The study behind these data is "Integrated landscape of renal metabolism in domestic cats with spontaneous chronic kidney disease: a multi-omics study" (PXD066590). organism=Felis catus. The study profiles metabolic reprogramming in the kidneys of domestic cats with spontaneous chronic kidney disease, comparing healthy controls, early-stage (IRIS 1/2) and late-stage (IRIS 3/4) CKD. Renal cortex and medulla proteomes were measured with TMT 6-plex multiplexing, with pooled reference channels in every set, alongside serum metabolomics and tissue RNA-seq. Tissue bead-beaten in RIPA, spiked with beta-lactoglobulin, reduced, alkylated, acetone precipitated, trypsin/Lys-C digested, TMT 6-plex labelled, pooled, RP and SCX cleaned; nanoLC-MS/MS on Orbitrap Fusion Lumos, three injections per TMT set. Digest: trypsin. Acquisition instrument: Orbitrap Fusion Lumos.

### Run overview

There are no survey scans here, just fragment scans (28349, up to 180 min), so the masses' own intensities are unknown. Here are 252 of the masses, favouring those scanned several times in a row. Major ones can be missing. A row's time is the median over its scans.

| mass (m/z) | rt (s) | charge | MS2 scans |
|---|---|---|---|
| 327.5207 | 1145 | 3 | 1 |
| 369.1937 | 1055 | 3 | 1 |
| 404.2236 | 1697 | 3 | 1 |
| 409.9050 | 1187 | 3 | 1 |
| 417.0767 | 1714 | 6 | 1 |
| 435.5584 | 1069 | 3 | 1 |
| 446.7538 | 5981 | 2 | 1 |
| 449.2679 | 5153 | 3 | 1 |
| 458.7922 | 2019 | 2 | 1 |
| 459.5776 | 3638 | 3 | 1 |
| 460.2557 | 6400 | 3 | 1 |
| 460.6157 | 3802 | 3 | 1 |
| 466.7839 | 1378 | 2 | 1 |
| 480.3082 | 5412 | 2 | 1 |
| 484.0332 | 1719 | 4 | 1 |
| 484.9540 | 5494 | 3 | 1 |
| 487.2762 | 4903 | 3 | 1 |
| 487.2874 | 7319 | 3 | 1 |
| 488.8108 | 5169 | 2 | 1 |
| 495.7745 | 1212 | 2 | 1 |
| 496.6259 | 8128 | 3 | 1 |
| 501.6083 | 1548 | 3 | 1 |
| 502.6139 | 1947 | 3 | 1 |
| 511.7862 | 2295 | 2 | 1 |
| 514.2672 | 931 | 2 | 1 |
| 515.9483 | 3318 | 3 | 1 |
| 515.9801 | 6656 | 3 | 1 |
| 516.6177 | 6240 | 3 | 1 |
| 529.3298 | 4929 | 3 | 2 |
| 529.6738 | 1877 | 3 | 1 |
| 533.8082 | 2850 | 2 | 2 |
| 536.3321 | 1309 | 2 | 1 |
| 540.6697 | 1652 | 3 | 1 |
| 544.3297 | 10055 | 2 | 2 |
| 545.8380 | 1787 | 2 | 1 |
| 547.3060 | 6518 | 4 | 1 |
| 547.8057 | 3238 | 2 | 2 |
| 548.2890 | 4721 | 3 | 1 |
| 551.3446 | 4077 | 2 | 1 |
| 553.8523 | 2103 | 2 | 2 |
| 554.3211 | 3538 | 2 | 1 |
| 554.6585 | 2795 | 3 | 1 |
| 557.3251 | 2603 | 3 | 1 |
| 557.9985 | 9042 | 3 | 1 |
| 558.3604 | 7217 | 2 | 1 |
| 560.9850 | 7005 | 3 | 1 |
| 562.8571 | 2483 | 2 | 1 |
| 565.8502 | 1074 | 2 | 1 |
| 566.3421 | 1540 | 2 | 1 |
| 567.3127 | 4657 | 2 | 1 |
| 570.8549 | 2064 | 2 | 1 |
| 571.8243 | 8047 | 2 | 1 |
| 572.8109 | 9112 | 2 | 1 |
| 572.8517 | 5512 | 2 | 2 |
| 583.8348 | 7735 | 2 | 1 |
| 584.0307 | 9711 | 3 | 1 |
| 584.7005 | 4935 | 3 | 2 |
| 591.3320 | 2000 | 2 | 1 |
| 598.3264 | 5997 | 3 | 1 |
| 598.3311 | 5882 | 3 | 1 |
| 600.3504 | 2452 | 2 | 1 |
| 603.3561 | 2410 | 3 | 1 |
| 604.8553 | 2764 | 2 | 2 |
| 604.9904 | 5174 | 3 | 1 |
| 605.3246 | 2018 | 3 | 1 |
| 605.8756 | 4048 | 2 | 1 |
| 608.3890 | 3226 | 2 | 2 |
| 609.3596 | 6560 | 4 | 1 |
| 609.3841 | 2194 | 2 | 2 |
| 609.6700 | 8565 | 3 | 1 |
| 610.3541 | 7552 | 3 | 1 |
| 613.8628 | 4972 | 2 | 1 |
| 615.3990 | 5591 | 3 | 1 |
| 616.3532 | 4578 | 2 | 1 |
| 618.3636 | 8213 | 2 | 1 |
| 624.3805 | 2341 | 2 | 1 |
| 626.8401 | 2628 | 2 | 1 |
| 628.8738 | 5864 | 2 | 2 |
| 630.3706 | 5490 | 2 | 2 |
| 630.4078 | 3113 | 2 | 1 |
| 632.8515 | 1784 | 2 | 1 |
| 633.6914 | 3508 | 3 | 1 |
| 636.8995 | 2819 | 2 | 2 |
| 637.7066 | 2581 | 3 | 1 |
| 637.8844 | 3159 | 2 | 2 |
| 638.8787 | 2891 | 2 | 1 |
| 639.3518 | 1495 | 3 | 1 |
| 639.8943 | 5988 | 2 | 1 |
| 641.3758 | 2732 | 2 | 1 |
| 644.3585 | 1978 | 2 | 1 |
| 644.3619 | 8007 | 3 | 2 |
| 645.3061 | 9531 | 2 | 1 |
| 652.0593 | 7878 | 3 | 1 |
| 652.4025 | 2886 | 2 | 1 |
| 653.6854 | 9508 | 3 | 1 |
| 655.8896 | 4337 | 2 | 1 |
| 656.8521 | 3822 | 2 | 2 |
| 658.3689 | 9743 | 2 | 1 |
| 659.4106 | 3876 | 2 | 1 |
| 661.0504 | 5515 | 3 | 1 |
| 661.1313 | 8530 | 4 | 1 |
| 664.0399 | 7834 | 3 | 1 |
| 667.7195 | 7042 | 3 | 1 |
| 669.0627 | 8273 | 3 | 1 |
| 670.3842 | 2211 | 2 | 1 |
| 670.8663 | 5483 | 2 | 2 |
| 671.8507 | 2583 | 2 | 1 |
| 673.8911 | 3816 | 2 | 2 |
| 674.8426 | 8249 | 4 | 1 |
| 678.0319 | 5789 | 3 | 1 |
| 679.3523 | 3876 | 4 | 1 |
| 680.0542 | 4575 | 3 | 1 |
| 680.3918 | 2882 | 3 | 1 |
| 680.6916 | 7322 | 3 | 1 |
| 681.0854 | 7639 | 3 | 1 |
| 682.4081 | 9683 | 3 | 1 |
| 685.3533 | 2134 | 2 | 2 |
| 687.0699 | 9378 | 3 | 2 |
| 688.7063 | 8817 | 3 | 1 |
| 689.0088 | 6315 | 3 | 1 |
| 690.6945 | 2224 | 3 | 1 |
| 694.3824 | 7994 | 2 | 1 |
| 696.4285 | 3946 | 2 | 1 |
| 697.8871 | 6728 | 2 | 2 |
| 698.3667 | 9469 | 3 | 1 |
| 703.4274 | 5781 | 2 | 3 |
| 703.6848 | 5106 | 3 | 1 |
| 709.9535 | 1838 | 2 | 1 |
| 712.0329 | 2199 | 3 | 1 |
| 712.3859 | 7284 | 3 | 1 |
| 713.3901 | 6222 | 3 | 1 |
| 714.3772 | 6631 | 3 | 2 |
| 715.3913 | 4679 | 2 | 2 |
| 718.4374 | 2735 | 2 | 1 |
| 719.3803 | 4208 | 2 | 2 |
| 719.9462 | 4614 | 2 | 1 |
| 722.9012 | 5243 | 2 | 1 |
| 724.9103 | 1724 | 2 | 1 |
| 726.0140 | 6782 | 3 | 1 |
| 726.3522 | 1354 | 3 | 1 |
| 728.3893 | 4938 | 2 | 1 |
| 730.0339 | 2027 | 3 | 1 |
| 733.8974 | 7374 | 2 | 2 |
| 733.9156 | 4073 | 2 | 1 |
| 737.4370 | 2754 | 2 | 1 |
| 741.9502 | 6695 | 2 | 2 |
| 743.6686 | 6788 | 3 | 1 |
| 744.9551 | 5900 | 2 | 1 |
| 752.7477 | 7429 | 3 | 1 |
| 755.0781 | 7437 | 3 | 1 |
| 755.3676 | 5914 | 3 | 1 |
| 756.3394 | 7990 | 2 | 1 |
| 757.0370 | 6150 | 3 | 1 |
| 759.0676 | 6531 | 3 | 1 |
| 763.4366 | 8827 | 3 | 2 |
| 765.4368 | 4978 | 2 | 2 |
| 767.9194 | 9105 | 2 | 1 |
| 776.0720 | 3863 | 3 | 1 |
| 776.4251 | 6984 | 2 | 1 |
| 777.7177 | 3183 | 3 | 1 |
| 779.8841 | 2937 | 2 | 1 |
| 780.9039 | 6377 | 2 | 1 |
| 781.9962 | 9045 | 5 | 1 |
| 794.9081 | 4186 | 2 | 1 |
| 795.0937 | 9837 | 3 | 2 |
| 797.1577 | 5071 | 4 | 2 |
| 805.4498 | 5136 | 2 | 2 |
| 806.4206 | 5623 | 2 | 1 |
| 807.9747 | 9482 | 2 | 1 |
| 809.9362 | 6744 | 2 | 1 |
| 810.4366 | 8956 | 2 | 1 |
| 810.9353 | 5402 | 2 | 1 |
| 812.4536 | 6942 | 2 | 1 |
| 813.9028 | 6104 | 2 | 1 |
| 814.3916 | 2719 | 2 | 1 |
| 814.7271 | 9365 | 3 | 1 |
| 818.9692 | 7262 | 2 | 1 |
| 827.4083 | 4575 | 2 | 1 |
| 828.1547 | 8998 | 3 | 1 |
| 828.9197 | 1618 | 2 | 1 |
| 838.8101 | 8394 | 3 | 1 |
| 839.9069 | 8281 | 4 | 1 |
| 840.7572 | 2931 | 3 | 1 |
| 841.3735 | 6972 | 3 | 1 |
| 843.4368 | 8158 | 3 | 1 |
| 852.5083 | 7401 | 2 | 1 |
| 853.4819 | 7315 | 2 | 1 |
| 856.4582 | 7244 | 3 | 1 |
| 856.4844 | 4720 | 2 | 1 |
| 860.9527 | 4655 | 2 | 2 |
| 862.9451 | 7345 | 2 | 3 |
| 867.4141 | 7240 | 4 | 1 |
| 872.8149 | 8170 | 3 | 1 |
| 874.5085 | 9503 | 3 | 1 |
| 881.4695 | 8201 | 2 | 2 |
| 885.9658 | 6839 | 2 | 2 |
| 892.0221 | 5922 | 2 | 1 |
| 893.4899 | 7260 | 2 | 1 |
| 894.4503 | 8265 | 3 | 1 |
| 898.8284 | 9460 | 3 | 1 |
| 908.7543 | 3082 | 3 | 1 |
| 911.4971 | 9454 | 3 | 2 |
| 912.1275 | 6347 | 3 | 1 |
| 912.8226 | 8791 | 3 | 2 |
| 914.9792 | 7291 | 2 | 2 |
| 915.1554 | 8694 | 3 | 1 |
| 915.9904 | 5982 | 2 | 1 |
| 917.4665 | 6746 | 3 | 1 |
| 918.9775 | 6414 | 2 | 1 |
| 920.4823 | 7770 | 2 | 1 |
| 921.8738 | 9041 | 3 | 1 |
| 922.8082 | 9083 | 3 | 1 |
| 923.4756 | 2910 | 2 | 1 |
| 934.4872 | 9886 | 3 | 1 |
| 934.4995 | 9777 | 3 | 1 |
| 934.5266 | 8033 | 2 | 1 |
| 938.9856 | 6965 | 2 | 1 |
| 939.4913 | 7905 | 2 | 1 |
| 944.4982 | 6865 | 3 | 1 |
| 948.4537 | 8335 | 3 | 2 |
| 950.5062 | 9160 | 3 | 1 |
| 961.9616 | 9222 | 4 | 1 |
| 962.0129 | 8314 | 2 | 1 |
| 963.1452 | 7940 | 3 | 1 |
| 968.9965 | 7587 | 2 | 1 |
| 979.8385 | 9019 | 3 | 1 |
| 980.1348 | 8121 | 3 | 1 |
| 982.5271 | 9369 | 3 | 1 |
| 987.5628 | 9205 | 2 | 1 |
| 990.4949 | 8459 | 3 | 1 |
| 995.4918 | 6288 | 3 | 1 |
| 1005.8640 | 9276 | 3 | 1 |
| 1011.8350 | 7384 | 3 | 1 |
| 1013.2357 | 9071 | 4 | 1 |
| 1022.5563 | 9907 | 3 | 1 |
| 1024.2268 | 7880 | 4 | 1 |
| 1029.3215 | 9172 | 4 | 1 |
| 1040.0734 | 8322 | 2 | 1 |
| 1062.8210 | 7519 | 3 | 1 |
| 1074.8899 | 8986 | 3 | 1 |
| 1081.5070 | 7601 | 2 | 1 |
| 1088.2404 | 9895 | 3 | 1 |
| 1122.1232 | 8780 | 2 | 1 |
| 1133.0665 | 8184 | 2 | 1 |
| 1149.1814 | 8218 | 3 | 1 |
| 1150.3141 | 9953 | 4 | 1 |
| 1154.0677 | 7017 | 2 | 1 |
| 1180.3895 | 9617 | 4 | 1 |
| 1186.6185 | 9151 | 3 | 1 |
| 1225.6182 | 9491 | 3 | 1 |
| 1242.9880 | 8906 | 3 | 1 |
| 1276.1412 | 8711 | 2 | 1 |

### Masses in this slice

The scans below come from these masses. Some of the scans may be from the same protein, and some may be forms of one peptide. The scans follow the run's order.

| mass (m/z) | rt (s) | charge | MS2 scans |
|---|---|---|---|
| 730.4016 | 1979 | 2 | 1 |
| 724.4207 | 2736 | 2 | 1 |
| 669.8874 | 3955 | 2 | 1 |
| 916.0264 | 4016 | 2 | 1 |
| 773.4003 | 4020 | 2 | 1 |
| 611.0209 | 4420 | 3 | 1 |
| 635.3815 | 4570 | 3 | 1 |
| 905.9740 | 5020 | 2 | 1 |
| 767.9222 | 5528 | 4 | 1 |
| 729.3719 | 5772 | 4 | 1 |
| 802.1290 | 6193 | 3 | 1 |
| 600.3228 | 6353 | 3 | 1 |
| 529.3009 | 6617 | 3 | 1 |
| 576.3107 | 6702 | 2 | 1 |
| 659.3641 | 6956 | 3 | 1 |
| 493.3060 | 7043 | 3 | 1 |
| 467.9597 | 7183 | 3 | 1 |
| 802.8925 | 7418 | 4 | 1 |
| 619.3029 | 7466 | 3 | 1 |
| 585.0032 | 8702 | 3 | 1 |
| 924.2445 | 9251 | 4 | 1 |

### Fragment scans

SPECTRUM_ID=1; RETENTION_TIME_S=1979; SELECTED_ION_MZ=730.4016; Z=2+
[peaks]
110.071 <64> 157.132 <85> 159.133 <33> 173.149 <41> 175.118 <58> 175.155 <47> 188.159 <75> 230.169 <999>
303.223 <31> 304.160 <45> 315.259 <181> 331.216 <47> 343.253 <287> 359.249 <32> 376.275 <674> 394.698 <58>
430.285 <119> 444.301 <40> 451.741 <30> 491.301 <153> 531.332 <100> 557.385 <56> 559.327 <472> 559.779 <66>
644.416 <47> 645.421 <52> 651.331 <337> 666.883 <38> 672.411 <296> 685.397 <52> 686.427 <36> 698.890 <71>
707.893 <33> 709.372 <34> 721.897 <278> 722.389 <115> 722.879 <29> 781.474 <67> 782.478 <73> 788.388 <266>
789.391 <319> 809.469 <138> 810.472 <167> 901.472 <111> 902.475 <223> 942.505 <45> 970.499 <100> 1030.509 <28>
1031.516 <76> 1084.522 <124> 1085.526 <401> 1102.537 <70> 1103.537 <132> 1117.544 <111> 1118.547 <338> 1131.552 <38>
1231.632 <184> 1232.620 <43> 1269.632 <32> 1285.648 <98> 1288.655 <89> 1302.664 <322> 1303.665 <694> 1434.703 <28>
Fragment matches:
110.071,H immonium
230.169,tag ion
315.259,a1
343.253,b1
359.249,y1-NH3
376.275,y1
394.698,y4++
430.285,b2
491.301,y2
531.332,a3
559.327,b3
644.416,a4
651.331,y3
672.411,b4
781.474,a5
788.388,y4
809.469,b5
901.472,y5
1030.509,y6
1084.522,b7
1117.544,y7
Peptide: [TMT6plex]-LSELHC[Carbamidomethyl]DK[TMT6plex] (99%)

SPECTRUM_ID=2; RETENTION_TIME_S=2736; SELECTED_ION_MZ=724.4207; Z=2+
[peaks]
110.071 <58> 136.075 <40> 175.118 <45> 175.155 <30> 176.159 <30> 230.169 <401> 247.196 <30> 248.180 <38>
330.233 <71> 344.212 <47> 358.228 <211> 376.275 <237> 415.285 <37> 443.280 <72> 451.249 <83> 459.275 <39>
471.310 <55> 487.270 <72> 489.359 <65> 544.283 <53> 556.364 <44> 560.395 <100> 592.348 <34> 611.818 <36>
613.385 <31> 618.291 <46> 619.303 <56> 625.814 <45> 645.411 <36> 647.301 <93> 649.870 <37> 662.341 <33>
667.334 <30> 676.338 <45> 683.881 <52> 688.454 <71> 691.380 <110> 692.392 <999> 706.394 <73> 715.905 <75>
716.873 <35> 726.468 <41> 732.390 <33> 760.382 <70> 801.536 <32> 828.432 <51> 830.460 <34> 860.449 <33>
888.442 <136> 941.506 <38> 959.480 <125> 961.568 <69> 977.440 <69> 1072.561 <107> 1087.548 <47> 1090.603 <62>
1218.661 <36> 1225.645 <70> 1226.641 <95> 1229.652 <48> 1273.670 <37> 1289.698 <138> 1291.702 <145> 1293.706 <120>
Fragment matches:
230.169,tag ion
330.233,a1
358.228,b1
376.275,y1
459.275,a2
487.270,b2
489.359,y2
560.395,y3
619.303,a3
647.301,b3
688.454,y4
715.905,precursor-NH3++
732.390,a4
760.382,b4
801.536,y5
860.449,a5
888.442,b5
959.480,b6
961.568,y6
1072.561,b7
1090.603,y7
Peptide: [TMT6plex]-QEC[Carbamidomethyl]IQAIK[TMT6plex] (99%)

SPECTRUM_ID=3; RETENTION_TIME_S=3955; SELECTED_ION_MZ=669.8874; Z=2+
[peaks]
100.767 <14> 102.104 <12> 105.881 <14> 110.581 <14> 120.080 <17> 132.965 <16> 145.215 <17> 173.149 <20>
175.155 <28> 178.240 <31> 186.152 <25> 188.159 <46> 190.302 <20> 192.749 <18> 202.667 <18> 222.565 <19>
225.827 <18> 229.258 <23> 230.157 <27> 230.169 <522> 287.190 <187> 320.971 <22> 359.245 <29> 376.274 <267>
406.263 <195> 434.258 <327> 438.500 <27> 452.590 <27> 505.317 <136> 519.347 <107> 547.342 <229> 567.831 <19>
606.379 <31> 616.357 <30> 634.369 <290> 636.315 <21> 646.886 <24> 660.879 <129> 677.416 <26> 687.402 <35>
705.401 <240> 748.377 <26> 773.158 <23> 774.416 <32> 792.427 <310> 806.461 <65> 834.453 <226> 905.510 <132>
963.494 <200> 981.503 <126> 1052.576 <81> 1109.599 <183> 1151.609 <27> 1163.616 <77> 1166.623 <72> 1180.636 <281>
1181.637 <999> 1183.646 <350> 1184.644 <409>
Fragment matches:
120.080,F immonium
230.169,tag ion
287.190,b1
359.245,y1-NH3
376.274,y1
406.263,a2
434.258,b2
505.317,y2
519.347,a3
547.342,b3
606.379,a4
616.357,b4-H2O
634.369,b4
660.879,precursor-H2O++
687.402,b5-H2O
774.416,y5-H2O
792.427,y5
806.461,a6
834.453,b6
905.510,y6
963.494,b7
1052.576,y7
Peptide: [TMT6plex]-GFLSAEEK[TMT6plex] (99%)

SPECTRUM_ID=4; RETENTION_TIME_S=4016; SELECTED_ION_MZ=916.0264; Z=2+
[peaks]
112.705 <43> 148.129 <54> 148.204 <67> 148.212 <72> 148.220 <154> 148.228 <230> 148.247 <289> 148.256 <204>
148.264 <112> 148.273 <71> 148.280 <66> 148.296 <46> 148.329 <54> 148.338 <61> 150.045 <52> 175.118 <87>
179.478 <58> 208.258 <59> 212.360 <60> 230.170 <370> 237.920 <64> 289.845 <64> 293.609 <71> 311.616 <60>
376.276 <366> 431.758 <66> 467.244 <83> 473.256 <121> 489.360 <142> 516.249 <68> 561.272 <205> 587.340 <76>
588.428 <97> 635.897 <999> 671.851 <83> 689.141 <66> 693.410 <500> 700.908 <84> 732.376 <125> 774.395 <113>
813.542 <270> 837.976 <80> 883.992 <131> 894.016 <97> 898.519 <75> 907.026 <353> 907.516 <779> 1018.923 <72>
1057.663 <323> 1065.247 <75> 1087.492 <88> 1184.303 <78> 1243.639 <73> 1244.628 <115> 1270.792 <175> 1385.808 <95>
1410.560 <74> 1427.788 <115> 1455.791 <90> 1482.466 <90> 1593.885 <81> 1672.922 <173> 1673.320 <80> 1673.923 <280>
Fragment matches:
230.170,tag ion
376.276,y1
489.360,y2
561.272,b3
588.428,y3
635.897,y9++
671.851,b10++
693.410,y10++
774.395,b5
813.542,y5
907.026,precursor-H2O++
907.516,precursor-NH3++
1057.663,y7
1243.639,b9
1270.792,y9
1385.808,y10
1427.788,a11
1455.791,b11
Peptide: [TMT6plex]-TDDGRPFPQVIK[TMT6plex] (99%)

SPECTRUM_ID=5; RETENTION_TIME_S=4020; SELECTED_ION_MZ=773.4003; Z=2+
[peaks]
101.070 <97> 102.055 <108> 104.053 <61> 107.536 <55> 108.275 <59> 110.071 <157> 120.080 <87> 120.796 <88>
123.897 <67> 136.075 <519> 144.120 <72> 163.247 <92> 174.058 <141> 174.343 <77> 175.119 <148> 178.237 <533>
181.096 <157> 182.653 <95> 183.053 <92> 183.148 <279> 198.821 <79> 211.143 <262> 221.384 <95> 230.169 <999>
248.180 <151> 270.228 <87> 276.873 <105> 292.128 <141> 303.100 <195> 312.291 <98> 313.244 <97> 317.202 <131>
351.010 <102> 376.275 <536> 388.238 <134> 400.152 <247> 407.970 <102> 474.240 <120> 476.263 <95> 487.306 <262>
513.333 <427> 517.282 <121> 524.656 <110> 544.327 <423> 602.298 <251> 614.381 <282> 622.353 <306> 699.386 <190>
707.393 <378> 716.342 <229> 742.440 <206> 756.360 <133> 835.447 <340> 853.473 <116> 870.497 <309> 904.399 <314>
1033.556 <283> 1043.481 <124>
Fragment matches:
101.070,Q immonium
102.055,E immonium
104.053,M immonium
110.071,H immonium
136.075,Y immonium
174.058,b1
230.169,tag ion
303.100,b2
376.275,y1
400.152,b3
513.333,y2
517.282,y6++
614.381,y3
622.353,y8++
742.440,y4
853.473,y5-NH3
870.497,y5
1033.556,y6
Peptide: [Acetyl]-MEPLYQQTHK[TMT6plex] (99%)

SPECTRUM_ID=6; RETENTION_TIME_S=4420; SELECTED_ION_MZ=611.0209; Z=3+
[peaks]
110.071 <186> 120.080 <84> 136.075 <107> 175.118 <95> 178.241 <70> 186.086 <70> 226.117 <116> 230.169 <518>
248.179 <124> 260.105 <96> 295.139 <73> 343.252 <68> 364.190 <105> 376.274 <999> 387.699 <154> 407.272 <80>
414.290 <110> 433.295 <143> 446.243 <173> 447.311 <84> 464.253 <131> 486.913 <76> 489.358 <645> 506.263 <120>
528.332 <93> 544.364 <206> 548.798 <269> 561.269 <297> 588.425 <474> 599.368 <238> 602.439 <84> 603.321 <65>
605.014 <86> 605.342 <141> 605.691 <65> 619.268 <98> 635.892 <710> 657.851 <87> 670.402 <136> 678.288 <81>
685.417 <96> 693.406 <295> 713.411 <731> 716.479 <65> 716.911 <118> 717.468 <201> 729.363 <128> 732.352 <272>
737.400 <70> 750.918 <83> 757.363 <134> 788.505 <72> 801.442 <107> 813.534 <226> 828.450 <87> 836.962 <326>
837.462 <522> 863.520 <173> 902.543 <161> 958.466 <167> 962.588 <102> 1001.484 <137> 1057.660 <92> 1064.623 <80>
Same neutral mass as scan 4, at another charge, but 7 min later. Recurring here: scan 4's b3, y1, y2, y3, y5, y7, y9++ and y10++.
Fragment matches:
120.080,F immonium
226.117,internal PQ
230.169,tag ion
376.274,y1
387.699,b5++
407.272,y5++
446.243,b2
489.358,y2
561.269,b3
588.425,y3
605.014,precursor-H2O+++
605.342,precursor-NH3+++
635.892,y9++
693.406,y10++
716.479,y4
750.918,y11++
757.363,b5-NH3
813.534,y5
1001.484,b7-NH3
1057.660,y7
Peptide: [TMT6plex]-TDDGRPFPQVIK[TMT6plex] (99%)

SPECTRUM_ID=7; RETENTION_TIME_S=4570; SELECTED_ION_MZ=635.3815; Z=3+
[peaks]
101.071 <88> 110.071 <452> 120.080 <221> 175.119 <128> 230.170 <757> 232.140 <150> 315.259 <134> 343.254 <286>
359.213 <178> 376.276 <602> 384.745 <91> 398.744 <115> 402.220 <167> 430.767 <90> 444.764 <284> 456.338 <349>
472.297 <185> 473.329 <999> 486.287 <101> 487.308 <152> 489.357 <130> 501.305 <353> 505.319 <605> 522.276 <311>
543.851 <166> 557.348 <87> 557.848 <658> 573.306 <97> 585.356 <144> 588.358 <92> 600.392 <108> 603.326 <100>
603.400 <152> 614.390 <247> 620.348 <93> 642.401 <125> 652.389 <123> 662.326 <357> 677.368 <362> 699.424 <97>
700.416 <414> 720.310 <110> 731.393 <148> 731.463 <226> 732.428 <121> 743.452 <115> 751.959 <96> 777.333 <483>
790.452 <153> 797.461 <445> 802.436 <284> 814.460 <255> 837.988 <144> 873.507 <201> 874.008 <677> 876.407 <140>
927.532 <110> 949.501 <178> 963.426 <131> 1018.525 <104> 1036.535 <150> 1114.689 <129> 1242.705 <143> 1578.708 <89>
Fragment matches:
230.170,tag ion
376.276,y1
402.220,b2
444.764,b4++
487.308,y2-H2O
501.305,b5++
505.319,y2
557.848,b6++
600.392,internal K[TMT6plex]EL
614.390,b7++
620.348,y3
677.368,y4
700.416,b9++
743.452,y9-NH3++
751.959,y9++
790.452,y5
1114.689,b6
Peptide: [TMT6plex]-GDK[TMT6plex]ELLIGN[Deamidated]EK[TMT6plex] (99%)

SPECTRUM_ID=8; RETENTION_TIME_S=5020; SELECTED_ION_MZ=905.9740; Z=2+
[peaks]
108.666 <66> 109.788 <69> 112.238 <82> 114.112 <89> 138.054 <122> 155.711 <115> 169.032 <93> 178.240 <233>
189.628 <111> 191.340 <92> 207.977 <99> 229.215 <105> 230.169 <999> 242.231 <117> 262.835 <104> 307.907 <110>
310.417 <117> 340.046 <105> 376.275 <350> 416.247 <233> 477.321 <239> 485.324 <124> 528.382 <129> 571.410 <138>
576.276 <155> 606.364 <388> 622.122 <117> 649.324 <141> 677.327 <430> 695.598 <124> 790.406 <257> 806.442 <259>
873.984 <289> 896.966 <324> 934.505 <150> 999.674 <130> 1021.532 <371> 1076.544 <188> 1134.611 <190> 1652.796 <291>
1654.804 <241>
Fragment matches:
230.169,tag ion
376.275,y1
416.247,b1
477.321,y2
576.276,b2
606.364,y3
649.324,a3
677.327,b3
790.406,b4
806.442,y5
896.966,precursor-H2O++
934.505,y6
1021.532,y7
1076.544,b7
1134.611,y8
Peptide: [TMT6plex]-WC[Carbamidomethyl]TISQAEETK[TMT6plex] (99%)

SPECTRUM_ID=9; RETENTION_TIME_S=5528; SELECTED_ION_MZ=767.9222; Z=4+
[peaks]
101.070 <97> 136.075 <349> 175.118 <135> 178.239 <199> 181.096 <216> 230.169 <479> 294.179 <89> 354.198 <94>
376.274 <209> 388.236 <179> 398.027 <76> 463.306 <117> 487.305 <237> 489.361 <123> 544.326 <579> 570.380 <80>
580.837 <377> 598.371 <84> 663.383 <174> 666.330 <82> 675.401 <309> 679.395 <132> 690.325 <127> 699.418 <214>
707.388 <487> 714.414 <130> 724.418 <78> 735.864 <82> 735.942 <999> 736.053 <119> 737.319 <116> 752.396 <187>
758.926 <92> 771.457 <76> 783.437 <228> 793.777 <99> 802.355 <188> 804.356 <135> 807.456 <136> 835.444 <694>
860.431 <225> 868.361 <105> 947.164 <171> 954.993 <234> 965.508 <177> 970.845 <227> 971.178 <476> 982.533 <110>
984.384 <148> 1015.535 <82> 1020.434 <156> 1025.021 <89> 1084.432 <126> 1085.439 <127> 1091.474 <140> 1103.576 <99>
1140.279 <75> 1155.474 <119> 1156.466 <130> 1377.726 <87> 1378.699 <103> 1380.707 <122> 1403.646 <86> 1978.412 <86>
Fragment matches:
230.169,tag ion
376.274,y1
463.306,y2
580.837,b6++
663.383,y4
675.401,y8++
690.325,b4
736.053,b13+++
752.396,b9++
783.437,y10++
793.777,y15+++
860.431,b11++
954.993,y13++
1103.576,b13++
Peptide: [TMT6plex]-MAEELK[TMT6plex]PMDTDK[TMT6plex]ESIAESK[TMT6plex] (90%)

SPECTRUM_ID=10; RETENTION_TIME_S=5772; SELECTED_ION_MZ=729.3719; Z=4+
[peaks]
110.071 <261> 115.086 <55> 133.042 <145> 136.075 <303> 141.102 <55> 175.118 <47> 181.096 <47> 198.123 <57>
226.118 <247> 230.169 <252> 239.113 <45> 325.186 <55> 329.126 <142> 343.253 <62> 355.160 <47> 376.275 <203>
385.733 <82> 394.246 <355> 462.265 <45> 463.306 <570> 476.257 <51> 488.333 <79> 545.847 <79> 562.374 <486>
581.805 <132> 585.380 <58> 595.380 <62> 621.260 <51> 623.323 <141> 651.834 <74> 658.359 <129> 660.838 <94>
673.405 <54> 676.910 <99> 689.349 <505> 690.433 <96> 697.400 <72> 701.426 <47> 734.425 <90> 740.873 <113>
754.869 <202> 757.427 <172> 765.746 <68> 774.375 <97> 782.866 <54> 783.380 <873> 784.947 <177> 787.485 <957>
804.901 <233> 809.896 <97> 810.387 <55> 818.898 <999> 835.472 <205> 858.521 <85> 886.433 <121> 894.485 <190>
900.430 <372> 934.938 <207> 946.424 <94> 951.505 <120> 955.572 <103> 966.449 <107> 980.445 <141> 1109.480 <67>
Fragment matches:
110.071,H immonium
133.042,C(cam) immonium
136.075,Y immonium
198.123,internal PQ-CO
226.118,internal PQ
230.169,tag ion
325.186,internal PQV
329.126,internal C[Carbamidomethyl]PA
343.253,b1
376.275,y1
385.733,y5-NH3++
394.246,y5++
463.306,y2
476.257,b7++
562.374,y3
581.805,b9++
585.380,b3
623.323,b10-H2O++
651.834,b11-H2O++
660.838,b11++
673.405,y4-NH3
689.349,b12++
690.433,y4
754.869,b13++
757.427,b5
774.375,b14-H2O++
783.380,b14++
787.485,y5
809.896,b15-H2O++
810.387,b15-NH3++
818.898,b15++
858.521,y6
894.485,b6
900.430,b16++
951.505,b7
955.572,y7
980.445,b17++
Peptide: [TMT6plex]-LLEGDHGPNTGGMGAYC[Carbamidomethyl]PAPQVSK[TMT6plex] (99%)

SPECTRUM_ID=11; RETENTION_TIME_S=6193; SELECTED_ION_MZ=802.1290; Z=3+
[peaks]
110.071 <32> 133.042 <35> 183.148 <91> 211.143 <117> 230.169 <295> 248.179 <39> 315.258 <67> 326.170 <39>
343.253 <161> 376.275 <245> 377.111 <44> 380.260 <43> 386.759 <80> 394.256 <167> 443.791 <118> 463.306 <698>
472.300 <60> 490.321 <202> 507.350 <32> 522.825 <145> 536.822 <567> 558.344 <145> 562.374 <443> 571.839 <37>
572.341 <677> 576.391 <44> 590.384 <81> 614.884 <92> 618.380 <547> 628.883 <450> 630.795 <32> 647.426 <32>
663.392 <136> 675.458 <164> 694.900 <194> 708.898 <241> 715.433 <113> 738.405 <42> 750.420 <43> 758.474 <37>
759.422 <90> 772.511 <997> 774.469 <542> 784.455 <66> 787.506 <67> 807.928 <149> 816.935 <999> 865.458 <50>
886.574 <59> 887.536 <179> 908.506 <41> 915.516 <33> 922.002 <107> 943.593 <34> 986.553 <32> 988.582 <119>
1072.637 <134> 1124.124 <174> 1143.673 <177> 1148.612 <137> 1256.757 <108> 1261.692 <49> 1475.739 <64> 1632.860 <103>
Fragment matches:
133.042,C(cam) immonium
183.148,internal PL-CO
211.143,internal PL
230.169,tag ion
326.170,internal DPL
376.275,y1
377.111,internal C[Carbamidomethyl]TD
386.759,y5++
394.256,b3++
443.791,b4++
463.306,y2
472.300,b5++
536.822,b6++
562.374,y3
572.341,b7++
628.883,b8++
675.458,y4
708.898,b9++
750.420,b10-H2O++
759.422,b10++
772.511,y5
787.506,b3
807.928,b11-H2O++
816.935,b11++
865.458,b12++
886.574,b4
887.536,y6
922.002,b13++
943.593,b5
988.582,y7
1072.637,b6
1143.673,b7
1148.612,y8
1256.757,b8
1261.692,y9
1632.860,b11
Peptide: [TMT6plex]-AK[TMT6plex]EVGEALC[Carbamidomethyl]TDPLVSK[TMT6plex] (99%)

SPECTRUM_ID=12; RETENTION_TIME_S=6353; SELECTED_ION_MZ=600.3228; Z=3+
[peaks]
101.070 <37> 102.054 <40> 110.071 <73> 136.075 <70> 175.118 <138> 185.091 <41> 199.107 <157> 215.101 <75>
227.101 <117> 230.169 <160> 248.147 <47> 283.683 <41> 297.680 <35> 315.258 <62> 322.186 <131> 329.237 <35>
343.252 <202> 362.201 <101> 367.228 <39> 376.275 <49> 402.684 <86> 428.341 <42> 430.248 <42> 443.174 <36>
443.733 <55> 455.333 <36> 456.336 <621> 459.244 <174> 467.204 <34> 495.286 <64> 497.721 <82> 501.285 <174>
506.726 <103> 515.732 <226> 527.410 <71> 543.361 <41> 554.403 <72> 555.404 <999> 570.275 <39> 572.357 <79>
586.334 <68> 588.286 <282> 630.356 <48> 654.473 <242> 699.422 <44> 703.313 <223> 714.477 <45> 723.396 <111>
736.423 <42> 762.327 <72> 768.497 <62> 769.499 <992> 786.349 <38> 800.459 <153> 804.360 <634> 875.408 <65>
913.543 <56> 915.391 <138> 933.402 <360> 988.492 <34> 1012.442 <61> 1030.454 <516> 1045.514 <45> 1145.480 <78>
Fragment matches:
102.054,E immonium
110.071,H immonium
175.118,y1
199.107,internal PE-CO
215.101,internal VD
227.101,internal PE
230.169,tag ion
315.258,a1
322.186,y2
343.252,b1
402.684,y6++
428.341,a2
443.174,internal DPET
456.336,b2
459.244,y3
467.204,y7++
506.726,y8-H2O++
515.732,y8++
527.410,a3
555.404,b3
570.275,y4-H2O
588.286,y4
654.473,b4
703.313,y5
769.499,b5
786.349,y6-H2O
804.360,y6
915.391,y7-H2O
933.402,y7
1012.442,y8-H2O
1030.454,y8
1145.480,y9
Peptide: [TMT6plex]-LLVVDPETDEHFR (99%)

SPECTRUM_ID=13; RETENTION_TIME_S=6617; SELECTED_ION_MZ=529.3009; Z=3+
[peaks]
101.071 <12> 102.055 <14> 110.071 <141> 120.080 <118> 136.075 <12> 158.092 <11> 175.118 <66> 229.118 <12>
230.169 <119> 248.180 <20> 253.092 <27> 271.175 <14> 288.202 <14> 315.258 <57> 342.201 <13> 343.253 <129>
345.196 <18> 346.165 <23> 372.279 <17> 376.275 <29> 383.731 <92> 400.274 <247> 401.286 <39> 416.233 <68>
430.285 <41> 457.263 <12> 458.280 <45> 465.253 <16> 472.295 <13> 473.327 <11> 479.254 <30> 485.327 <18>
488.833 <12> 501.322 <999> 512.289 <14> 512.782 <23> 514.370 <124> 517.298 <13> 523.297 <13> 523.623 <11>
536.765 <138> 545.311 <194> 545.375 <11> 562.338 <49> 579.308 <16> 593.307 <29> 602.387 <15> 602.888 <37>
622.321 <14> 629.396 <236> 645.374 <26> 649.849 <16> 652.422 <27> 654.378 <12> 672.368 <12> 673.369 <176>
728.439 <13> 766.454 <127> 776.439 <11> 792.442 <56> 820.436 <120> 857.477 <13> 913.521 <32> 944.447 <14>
Fragment matches:
101.071,Q immonium
110.071,H immonium
120.080,F immonium
158.092,y1-NH3
175.118,y1
229.118,internal DI
230.169,tag ion
253.092,internal HD
271.175,y2-NH3
288.202,y2
315.258,a1
342.201,internal DIL
343.253,b1
383.731,y6++
401.286,y3
430.285,b2
457.263,y7++
479.254,b6++
512.289,y8-H2O++
512.782,y8-NH3++
514.370,y4
523.297,precursor-H2O+++
523.623,precursor-NH3+++
536.765,b7++
545.311,b3
593.307,b8++
622.321,y10++
629.396,y5
645.374,a4
649.849,b9++
673.369,b4
766.454,y6
792.442,a5
820.436,b5
913.521,y7
Peptide: [TMT6plex]-LSDQFHDILIR (99%)

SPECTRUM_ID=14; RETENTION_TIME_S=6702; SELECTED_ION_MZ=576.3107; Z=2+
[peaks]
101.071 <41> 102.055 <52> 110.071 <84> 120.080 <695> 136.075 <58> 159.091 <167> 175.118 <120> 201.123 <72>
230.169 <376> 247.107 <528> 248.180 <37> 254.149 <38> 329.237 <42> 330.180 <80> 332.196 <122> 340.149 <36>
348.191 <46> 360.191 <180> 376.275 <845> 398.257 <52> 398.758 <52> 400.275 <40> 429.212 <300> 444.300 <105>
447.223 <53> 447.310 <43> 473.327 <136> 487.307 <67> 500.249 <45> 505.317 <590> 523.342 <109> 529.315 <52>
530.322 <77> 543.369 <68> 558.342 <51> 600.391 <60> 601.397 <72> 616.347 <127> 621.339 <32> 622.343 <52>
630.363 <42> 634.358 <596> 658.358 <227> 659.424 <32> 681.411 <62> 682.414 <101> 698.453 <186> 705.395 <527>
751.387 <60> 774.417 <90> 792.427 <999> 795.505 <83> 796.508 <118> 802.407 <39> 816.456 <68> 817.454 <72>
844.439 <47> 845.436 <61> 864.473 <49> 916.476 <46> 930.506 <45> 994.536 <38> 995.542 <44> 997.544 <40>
Relative to scan 3, this peptide measures about 187.15 Da lighter. Shared peaks include that scan's y1, y2 and y5. Moved by the same mass: scan 3's b2 to 247.107, b3 to 360.191, b4 to 447.223.
Fragment matches:
102.055,E immonium
120.080,F immonium
201.123,internal LS
230.169,tag ion
247.107,b2
330.180,internal FLS-H2O
332.196,a3
348.191,internal FLS
360.191,b3
376.275,y1
429.212,b4-H2O
447.223,b4
487.307,y2-H2O
500.249,b5-H2O
505.317,y2
616.347,y3-H2O
634.358,y3
705.395,y4
774.417,y5-H2O
792.427,y5
Peptide: [Acetyl]-GFLSAEEK[TMT6plex] (99%)

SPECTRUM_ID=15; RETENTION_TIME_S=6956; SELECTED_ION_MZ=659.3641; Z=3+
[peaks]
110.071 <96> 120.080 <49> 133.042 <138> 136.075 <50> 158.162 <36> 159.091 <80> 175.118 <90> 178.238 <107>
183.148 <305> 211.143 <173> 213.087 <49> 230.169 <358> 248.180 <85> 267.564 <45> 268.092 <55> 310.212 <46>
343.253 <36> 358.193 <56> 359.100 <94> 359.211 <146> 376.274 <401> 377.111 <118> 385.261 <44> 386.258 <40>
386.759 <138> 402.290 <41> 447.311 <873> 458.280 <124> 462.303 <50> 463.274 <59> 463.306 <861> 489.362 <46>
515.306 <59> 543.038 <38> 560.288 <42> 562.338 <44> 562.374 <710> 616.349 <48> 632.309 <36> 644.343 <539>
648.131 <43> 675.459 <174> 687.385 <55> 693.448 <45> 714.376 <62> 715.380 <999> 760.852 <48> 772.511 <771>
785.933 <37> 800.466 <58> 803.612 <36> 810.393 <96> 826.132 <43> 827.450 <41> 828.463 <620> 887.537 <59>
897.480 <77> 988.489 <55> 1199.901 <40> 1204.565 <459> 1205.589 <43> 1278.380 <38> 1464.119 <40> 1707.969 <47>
Against scan 11, the neutral mass is about 428.29 Da lighter. The peaks in common include that scan's y1, y2, y3, y4, y5, y5++ and y6. Moved by the same mass: scan 11's b3 to 359.211 (b1 here), b4 to 458.280 (b2 here), b5 to 515.306 (b3 here), b6 to 644.343 (b4 here), b7 to 715.380 (b5 here).
Fragment matches:
133.042,C(cam) immonium
183.148,internal PL-CO
211.143,internal PL
213.087,internal DP
230.169,tag ion
310.212,internal PLV
359.100,internal C[Carbamidomethyl]TD-H2O
359.211,b1
376.274,y1
377.111,internal C[Carbamidomethyl]TD
386.759,y5++
458.280,b2
463.306,y2
515.306,b3
562.374,y3
616.349,a4
644.343,b4
675.459,y4
687.385,a5
715.380,b5
772.511,y5
800.466,a6
828.463,b6
887.537,y6
988.489,b7
1204.565,b9
Peptide: [TMT6plex]-EVGEALC[Carbamidomethyl]TDPLVSK[TMT6plex] (99%)

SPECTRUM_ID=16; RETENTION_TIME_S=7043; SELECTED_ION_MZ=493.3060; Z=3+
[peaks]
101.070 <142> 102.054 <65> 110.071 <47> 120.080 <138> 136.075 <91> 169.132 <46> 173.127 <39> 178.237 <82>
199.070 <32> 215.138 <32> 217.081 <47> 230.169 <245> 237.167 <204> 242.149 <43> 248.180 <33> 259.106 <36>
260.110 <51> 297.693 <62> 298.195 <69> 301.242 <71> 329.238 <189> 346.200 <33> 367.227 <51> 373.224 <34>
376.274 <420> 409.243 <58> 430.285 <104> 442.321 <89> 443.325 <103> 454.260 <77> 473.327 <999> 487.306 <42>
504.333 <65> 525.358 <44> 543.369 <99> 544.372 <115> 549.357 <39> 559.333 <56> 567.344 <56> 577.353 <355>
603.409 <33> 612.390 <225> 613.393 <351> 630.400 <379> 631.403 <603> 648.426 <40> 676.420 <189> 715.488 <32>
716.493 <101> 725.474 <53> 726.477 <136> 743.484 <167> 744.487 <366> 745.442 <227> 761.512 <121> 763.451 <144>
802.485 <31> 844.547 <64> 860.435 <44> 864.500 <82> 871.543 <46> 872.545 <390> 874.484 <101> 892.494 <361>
Fragment matches:
102.054,E immonium
120.080,F immonium
199.070,internal SE-H2O
217.081,internal SE
230.169,tag ion
237.167,y2++
301.242,a1
329.238,b1
376.274,y1
430.285,b2
473.327,y2
549.357,a3
577.353,b3
648.426,a4
676.420,b4
745.442,b5-H2O
763.451,b5
802.485,y5
864.500,a6
874.484,b6-H2O
892.494,b6
Peptide: [TMT6plex]-VTFVSELPK[TMT6plex] (99%)

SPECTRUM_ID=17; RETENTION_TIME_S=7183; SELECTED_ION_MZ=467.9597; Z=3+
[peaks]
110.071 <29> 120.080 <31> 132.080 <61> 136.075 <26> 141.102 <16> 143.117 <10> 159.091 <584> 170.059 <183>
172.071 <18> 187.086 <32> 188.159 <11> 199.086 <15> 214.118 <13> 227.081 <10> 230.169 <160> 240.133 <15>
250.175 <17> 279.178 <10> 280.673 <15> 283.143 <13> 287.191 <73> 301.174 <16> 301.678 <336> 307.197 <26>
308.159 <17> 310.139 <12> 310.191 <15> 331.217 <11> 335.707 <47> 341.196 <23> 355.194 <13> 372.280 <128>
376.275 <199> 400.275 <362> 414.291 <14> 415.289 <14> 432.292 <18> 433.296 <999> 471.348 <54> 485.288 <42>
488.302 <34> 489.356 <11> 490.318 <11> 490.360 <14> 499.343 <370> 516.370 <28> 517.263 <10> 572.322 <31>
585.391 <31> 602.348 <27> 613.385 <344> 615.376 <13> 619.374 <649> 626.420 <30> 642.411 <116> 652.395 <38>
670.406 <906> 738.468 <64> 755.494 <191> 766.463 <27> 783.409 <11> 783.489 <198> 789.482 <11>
Fragment matches:
159.091,W immonium
172.071,internal NG
214.118,internal VN
230.169,tag ion
287.191,b1
301.678,y3-NH3++
310.191,y3++
372.280,a2
376.275,y1
400.275,b2
415.289,y2-H2O
433.296,y2
471.348,a3
499.343,b3
585.391,a4
602.348,y3-NH3
613.385,b4
619.374,y3
642.411,a5
652.395,b5-H2O
670.406,b5
755.494,a6
766.463,b6-NH3
783.489,b6
789.482,y5
Peptide: [TMT6plex]-GLVNGLWGK[TMT6plex] (99%)

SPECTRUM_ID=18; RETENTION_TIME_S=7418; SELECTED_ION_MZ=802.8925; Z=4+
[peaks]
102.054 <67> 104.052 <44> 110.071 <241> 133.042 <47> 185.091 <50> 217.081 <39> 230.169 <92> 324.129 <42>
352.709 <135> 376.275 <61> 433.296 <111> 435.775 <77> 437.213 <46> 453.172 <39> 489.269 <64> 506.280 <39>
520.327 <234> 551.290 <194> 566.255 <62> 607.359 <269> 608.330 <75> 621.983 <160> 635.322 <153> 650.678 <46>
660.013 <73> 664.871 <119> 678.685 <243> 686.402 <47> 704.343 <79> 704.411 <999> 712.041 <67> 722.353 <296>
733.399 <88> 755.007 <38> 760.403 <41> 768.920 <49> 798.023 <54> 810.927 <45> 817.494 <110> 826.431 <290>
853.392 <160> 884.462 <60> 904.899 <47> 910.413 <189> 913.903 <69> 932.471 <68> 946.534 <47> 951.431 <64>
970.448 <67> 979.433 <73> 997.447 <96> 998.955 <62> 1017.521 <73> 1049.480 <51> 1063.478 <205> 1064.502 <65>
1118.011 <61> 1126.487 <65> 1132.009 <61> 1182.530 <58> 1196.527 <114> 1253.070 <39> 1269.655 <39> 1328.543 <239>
Fragment matches:
102.054,E immonium
104.052,M immonium
110.071,H immonium
185.091,internal PS
217.081,internal ES
230.169,tag ion
324.129,internal GEH
352.709,y5++
376.275,y1
433.296,y2
437.213,internal HLGE
453.172,internal GEHE
506.280,b2
520.327,y3
607.359,y4
635.322,b3
686.402,y5-H2O
704.343,b4-H2O
704.411,y5
722.353,b4
755.007,b18+++
760.403,y12++
798.023,b19+++
810.927,y13++
817.494,y6
853.392,b5
884.462,y14++
904.899,b14-H2O++
910.413,b6
913.903,b14++
946.534,y7
970.448,b15++
979.433,b7-H2O
997.447,b7
998.955,b16++
1063.478,b17++
1126.487,b8
1132.009,b18++
1196.527,b19++
1253.070,b20++
1269.655,y10
1328.543,b10
Peptide: [TMT6plex]-EFESMGSESDIFTHLGEHELPSSGK[TMT6plex] (99%)

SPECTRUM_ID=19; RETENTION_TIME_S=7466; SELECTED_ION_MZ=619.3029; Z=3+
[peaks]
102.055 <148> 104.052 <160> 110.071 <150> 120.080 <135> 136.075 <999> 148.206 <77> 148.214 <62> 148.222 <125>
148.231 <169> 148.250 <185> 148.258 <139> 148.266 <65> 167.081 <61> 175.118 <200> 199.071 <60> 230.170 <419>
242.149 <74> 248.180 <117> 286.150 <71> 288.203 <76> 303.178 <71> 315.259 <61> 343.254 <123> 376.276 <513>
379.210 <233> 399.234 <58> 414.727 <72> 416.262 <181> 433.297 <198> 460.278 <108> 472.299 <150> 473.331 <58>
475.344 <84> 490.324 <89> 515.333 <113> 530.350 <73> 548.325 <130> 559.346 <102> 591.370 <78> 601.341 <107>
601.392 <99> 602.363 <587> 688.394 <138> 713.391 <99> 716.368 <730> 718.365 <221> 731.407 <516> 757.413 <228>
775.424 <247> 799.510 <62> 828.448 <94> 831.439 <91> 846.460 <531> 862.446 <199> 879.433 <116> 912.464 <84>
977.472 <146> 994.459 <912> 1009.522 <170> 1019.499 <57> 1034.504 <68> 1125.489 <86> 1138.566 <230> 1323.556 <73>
Fragment matches:
102.055,E immonium
104.052,M immonium
136.075,Y immonium
175.118,y1
230.170,tag ion
242.149,internal LQ
286.150,y2-NH3
303.178,y2
315.259,a1
343.254,b1
399.234,y3-NH3
416.262,y3
472.299,b2
515.333,y4
601.341,b3
602.363,y5
713.391,y6-H2O
716.368,b4
731.407,y6
862.446,y7
879.433,b5
977.472,y8
994.459,b6
1125.489,b7
1323.556,b9-H2O
Peptide: [TMT6plex]-LEEDYDMESVLQR (99%)

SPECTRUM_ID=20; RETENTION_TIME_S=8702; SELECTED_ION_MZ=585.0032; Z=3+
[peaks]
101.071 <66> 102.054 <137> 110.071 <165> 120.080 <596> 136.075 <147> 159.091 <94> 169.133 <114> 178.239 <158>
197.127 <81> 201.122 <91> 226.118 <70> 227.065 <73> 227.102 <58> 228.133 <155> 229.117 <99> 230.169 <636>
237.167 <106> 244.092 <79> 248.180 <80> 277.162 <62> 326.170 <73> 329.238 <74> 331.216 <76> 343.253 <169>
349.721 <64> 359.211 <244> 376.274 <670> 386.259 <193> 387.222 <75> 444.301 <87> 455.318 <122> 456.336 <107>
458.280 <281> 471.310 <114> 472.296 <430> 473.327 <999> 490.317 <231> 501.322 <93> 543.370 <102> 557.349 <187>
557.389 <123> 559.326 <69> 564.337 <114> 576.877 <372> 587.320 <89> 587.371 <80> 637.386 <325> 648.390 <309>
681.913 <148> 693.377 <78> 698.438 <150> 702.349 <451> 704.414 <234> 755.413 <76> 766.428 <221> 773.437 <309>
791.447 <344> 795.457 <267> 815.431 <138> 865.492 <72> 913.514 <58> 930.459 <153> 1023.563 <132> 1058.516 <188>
Fragment matches:
120.080,F immonium
230.169,tag ion
237.167,y2++
343.253,b1
376.274,y1
455.318,y2-H2O
473.327,y2
501.322,b3
648.390,b4
795.457,b5
1023.563,b7
Peptide: [TMT6plex]-LGTFFLDAAN[Deamidated]PK[TMT6plex] (85%)

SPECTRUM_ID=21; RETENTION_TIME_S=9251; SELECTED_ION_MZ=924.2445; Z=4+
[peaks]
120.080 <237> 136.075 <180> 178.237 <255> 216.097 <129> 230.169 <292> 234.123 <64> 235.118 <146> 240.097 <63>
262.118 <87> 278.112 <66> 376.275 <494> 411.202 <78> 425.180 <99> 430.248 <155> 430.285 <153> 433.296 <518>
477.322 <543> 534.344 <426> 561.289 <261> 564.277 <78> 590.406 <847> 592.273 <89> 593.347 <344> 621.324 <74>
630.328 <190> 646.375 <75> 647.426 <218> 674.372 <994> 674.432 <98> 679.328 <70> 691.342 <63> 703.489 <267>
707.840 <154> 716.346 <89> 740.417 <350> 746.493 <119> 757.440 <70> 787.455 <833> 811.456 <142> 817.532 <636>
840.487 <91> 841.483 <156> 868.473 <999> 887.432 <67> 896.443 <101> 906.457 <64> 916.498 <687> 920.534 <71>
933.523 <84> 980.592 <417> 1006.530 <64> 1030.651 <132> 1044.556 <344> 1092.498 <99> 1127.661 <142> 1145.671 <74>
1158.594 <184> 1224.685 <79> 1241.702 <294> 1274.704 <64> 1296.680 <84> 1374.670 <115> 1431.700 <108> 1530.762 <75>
Fragment matches:
120.080,F immonium
136.075,Y immonium
230.169,tag ion
235.118,internal PH
376.275,y1
430.285,b2
433.296,y2
534.344,y3
592.273,internal PPSFY
593.347,b3
647.426,y4
691.342,internal PPSFYV
740.417,b4
746.493,y5
811.456,y14++
817.532,y6
868.473,b5
1030.651,y9
1127.661,y10-H2O
1145.671,y10
1274.704,y11
1296.680,b9
Peptide: [TMT6plex]-SIYFQPPSFYVSAQDLPHIEN[Deamidated]GGVAVLTGK[TMT6plex] (98%)

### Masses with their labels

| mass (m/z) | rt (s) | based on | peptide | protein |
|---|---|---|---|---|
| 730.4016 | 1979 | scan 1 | [TMT6plex]-LSELHC[Carbamidomethyl]DK[TMT6plex] | HBB (or a close relative) |
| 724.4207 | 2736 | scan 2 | [TMT6plex]-QEC[Carbamidomethyl]IQAIK[TMT6plex] | LTF |
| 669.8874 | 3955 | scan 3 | [TMT6plex]-GFLSAEEK[TMT6plex] | a variant or close relative of HBB |
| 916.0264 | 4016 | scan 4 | [TMT6plex]-TDDGRPFPQVIK[TMT6plex] | ALDOA |
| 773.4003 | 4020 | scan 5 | [Acetyl]-MEPLYQQTHK[TMT6plex] | GOSR2 |
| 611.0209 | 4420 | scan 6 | [TMT6plex]-TDDGRPFPQVIK[TMT6plex] | ALDOA |
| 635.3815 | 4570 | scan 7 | [TMT6plex]-GDK[TMT6plex]ELLIGN[Deamidated]EK[TMT6plex] | FGA |
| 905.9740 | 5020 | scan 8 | [TMT6plex]-WC[Carbamidomethyl]TISQAEETK[TMT6plex] | LTF |
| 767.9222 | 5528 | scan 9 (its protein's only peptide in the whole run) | [TMT6plex]-MAEELK[TMT6plex]PMDTDK[TMT6plex]ESIAESK[TMT6plex] | OGA (rests on one peptide) |
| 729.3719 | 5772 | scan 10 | [TMT6plex]-LLEGDHGPNTGGMGAYC[Carbamidomethyl]PAPQVSK[TMT6plex] | GART |
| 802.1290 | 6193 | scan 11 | [TMT6plex]-AK[TMT6plex]EVGEALC[Carbamidomethyl]TDPLVSK[TMT6plex] | ALDH5A1 |
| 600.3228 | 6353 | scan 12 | [TMT6plex]-LLVVDPETDEHFR | NHERF2 |
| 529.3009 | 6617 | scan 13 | [TMT6plex]-LSDQFHDILIR | ABHD5 |
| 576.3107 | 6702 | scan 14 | [Acetyl]-GFLSAEEK[TMT6plex] | a variant or close relative of HBB |
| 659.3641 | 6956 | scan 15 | [TMT6plex]-EVGEALC[Carbamidomethyl]TDPLVSK[TMT6plex] | ALDH5A1 |
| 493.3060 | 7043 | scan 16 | [TMT6plex]-VTFVSELPK[TMT6plex] | ACSM3 |
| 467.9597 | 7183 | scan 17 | [TMT6plex]-GLVNGLWGK[TMT6plex] | HBB (or a close relative) |
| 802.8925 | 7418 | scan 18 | [TMT6plex]-EFESMGSESDIFTHLGEHELPSSGK[TMT6plex] | FGA |
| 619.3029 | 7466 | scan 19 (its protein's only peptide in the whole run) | [TMT6plex]-LEEDYDMESVLQR | SERPINB9 (rests on one peptide) |
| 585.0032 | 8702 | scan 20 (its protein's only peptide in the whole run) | [TMT6plex]-LGTFFLDAAN[Deamidated]PK[TMT6plex] | LAMA5 (rests on one peptide) |
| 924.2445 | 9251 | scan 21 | [TMT6plex]-SIYFQPPSFYVSAQDLPHIEN[Deamidated]GGVAVLTGK[TMT6plex] | AIFM1 |

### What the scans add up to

- Scans 1, 3, 14 and 17: 3 peptides of Hemoglobin subunit beta-A/B (HBB, P07412) or of its close relatives.
- Scans 2 and 8: 2 peptides of Lactotransferrin (LTF, A0ABI7ZHK1). These scans cover residues 27-37 and 62-69 of its 723 residues.
- Scans 7 and 18: 2 peptides of Fibrinogen alpha chain (FGA, A0ABI7Z0H7). These scans cover residues 482-492 and 578-602 of its 901 residues.
- Scans 11 and 15: 2 peptides of Succinate-semialdehyde dehydrogenase (ALDH5A1, A0ABI7ZDB1). These scans cover residues 252-267 of its 523 residues.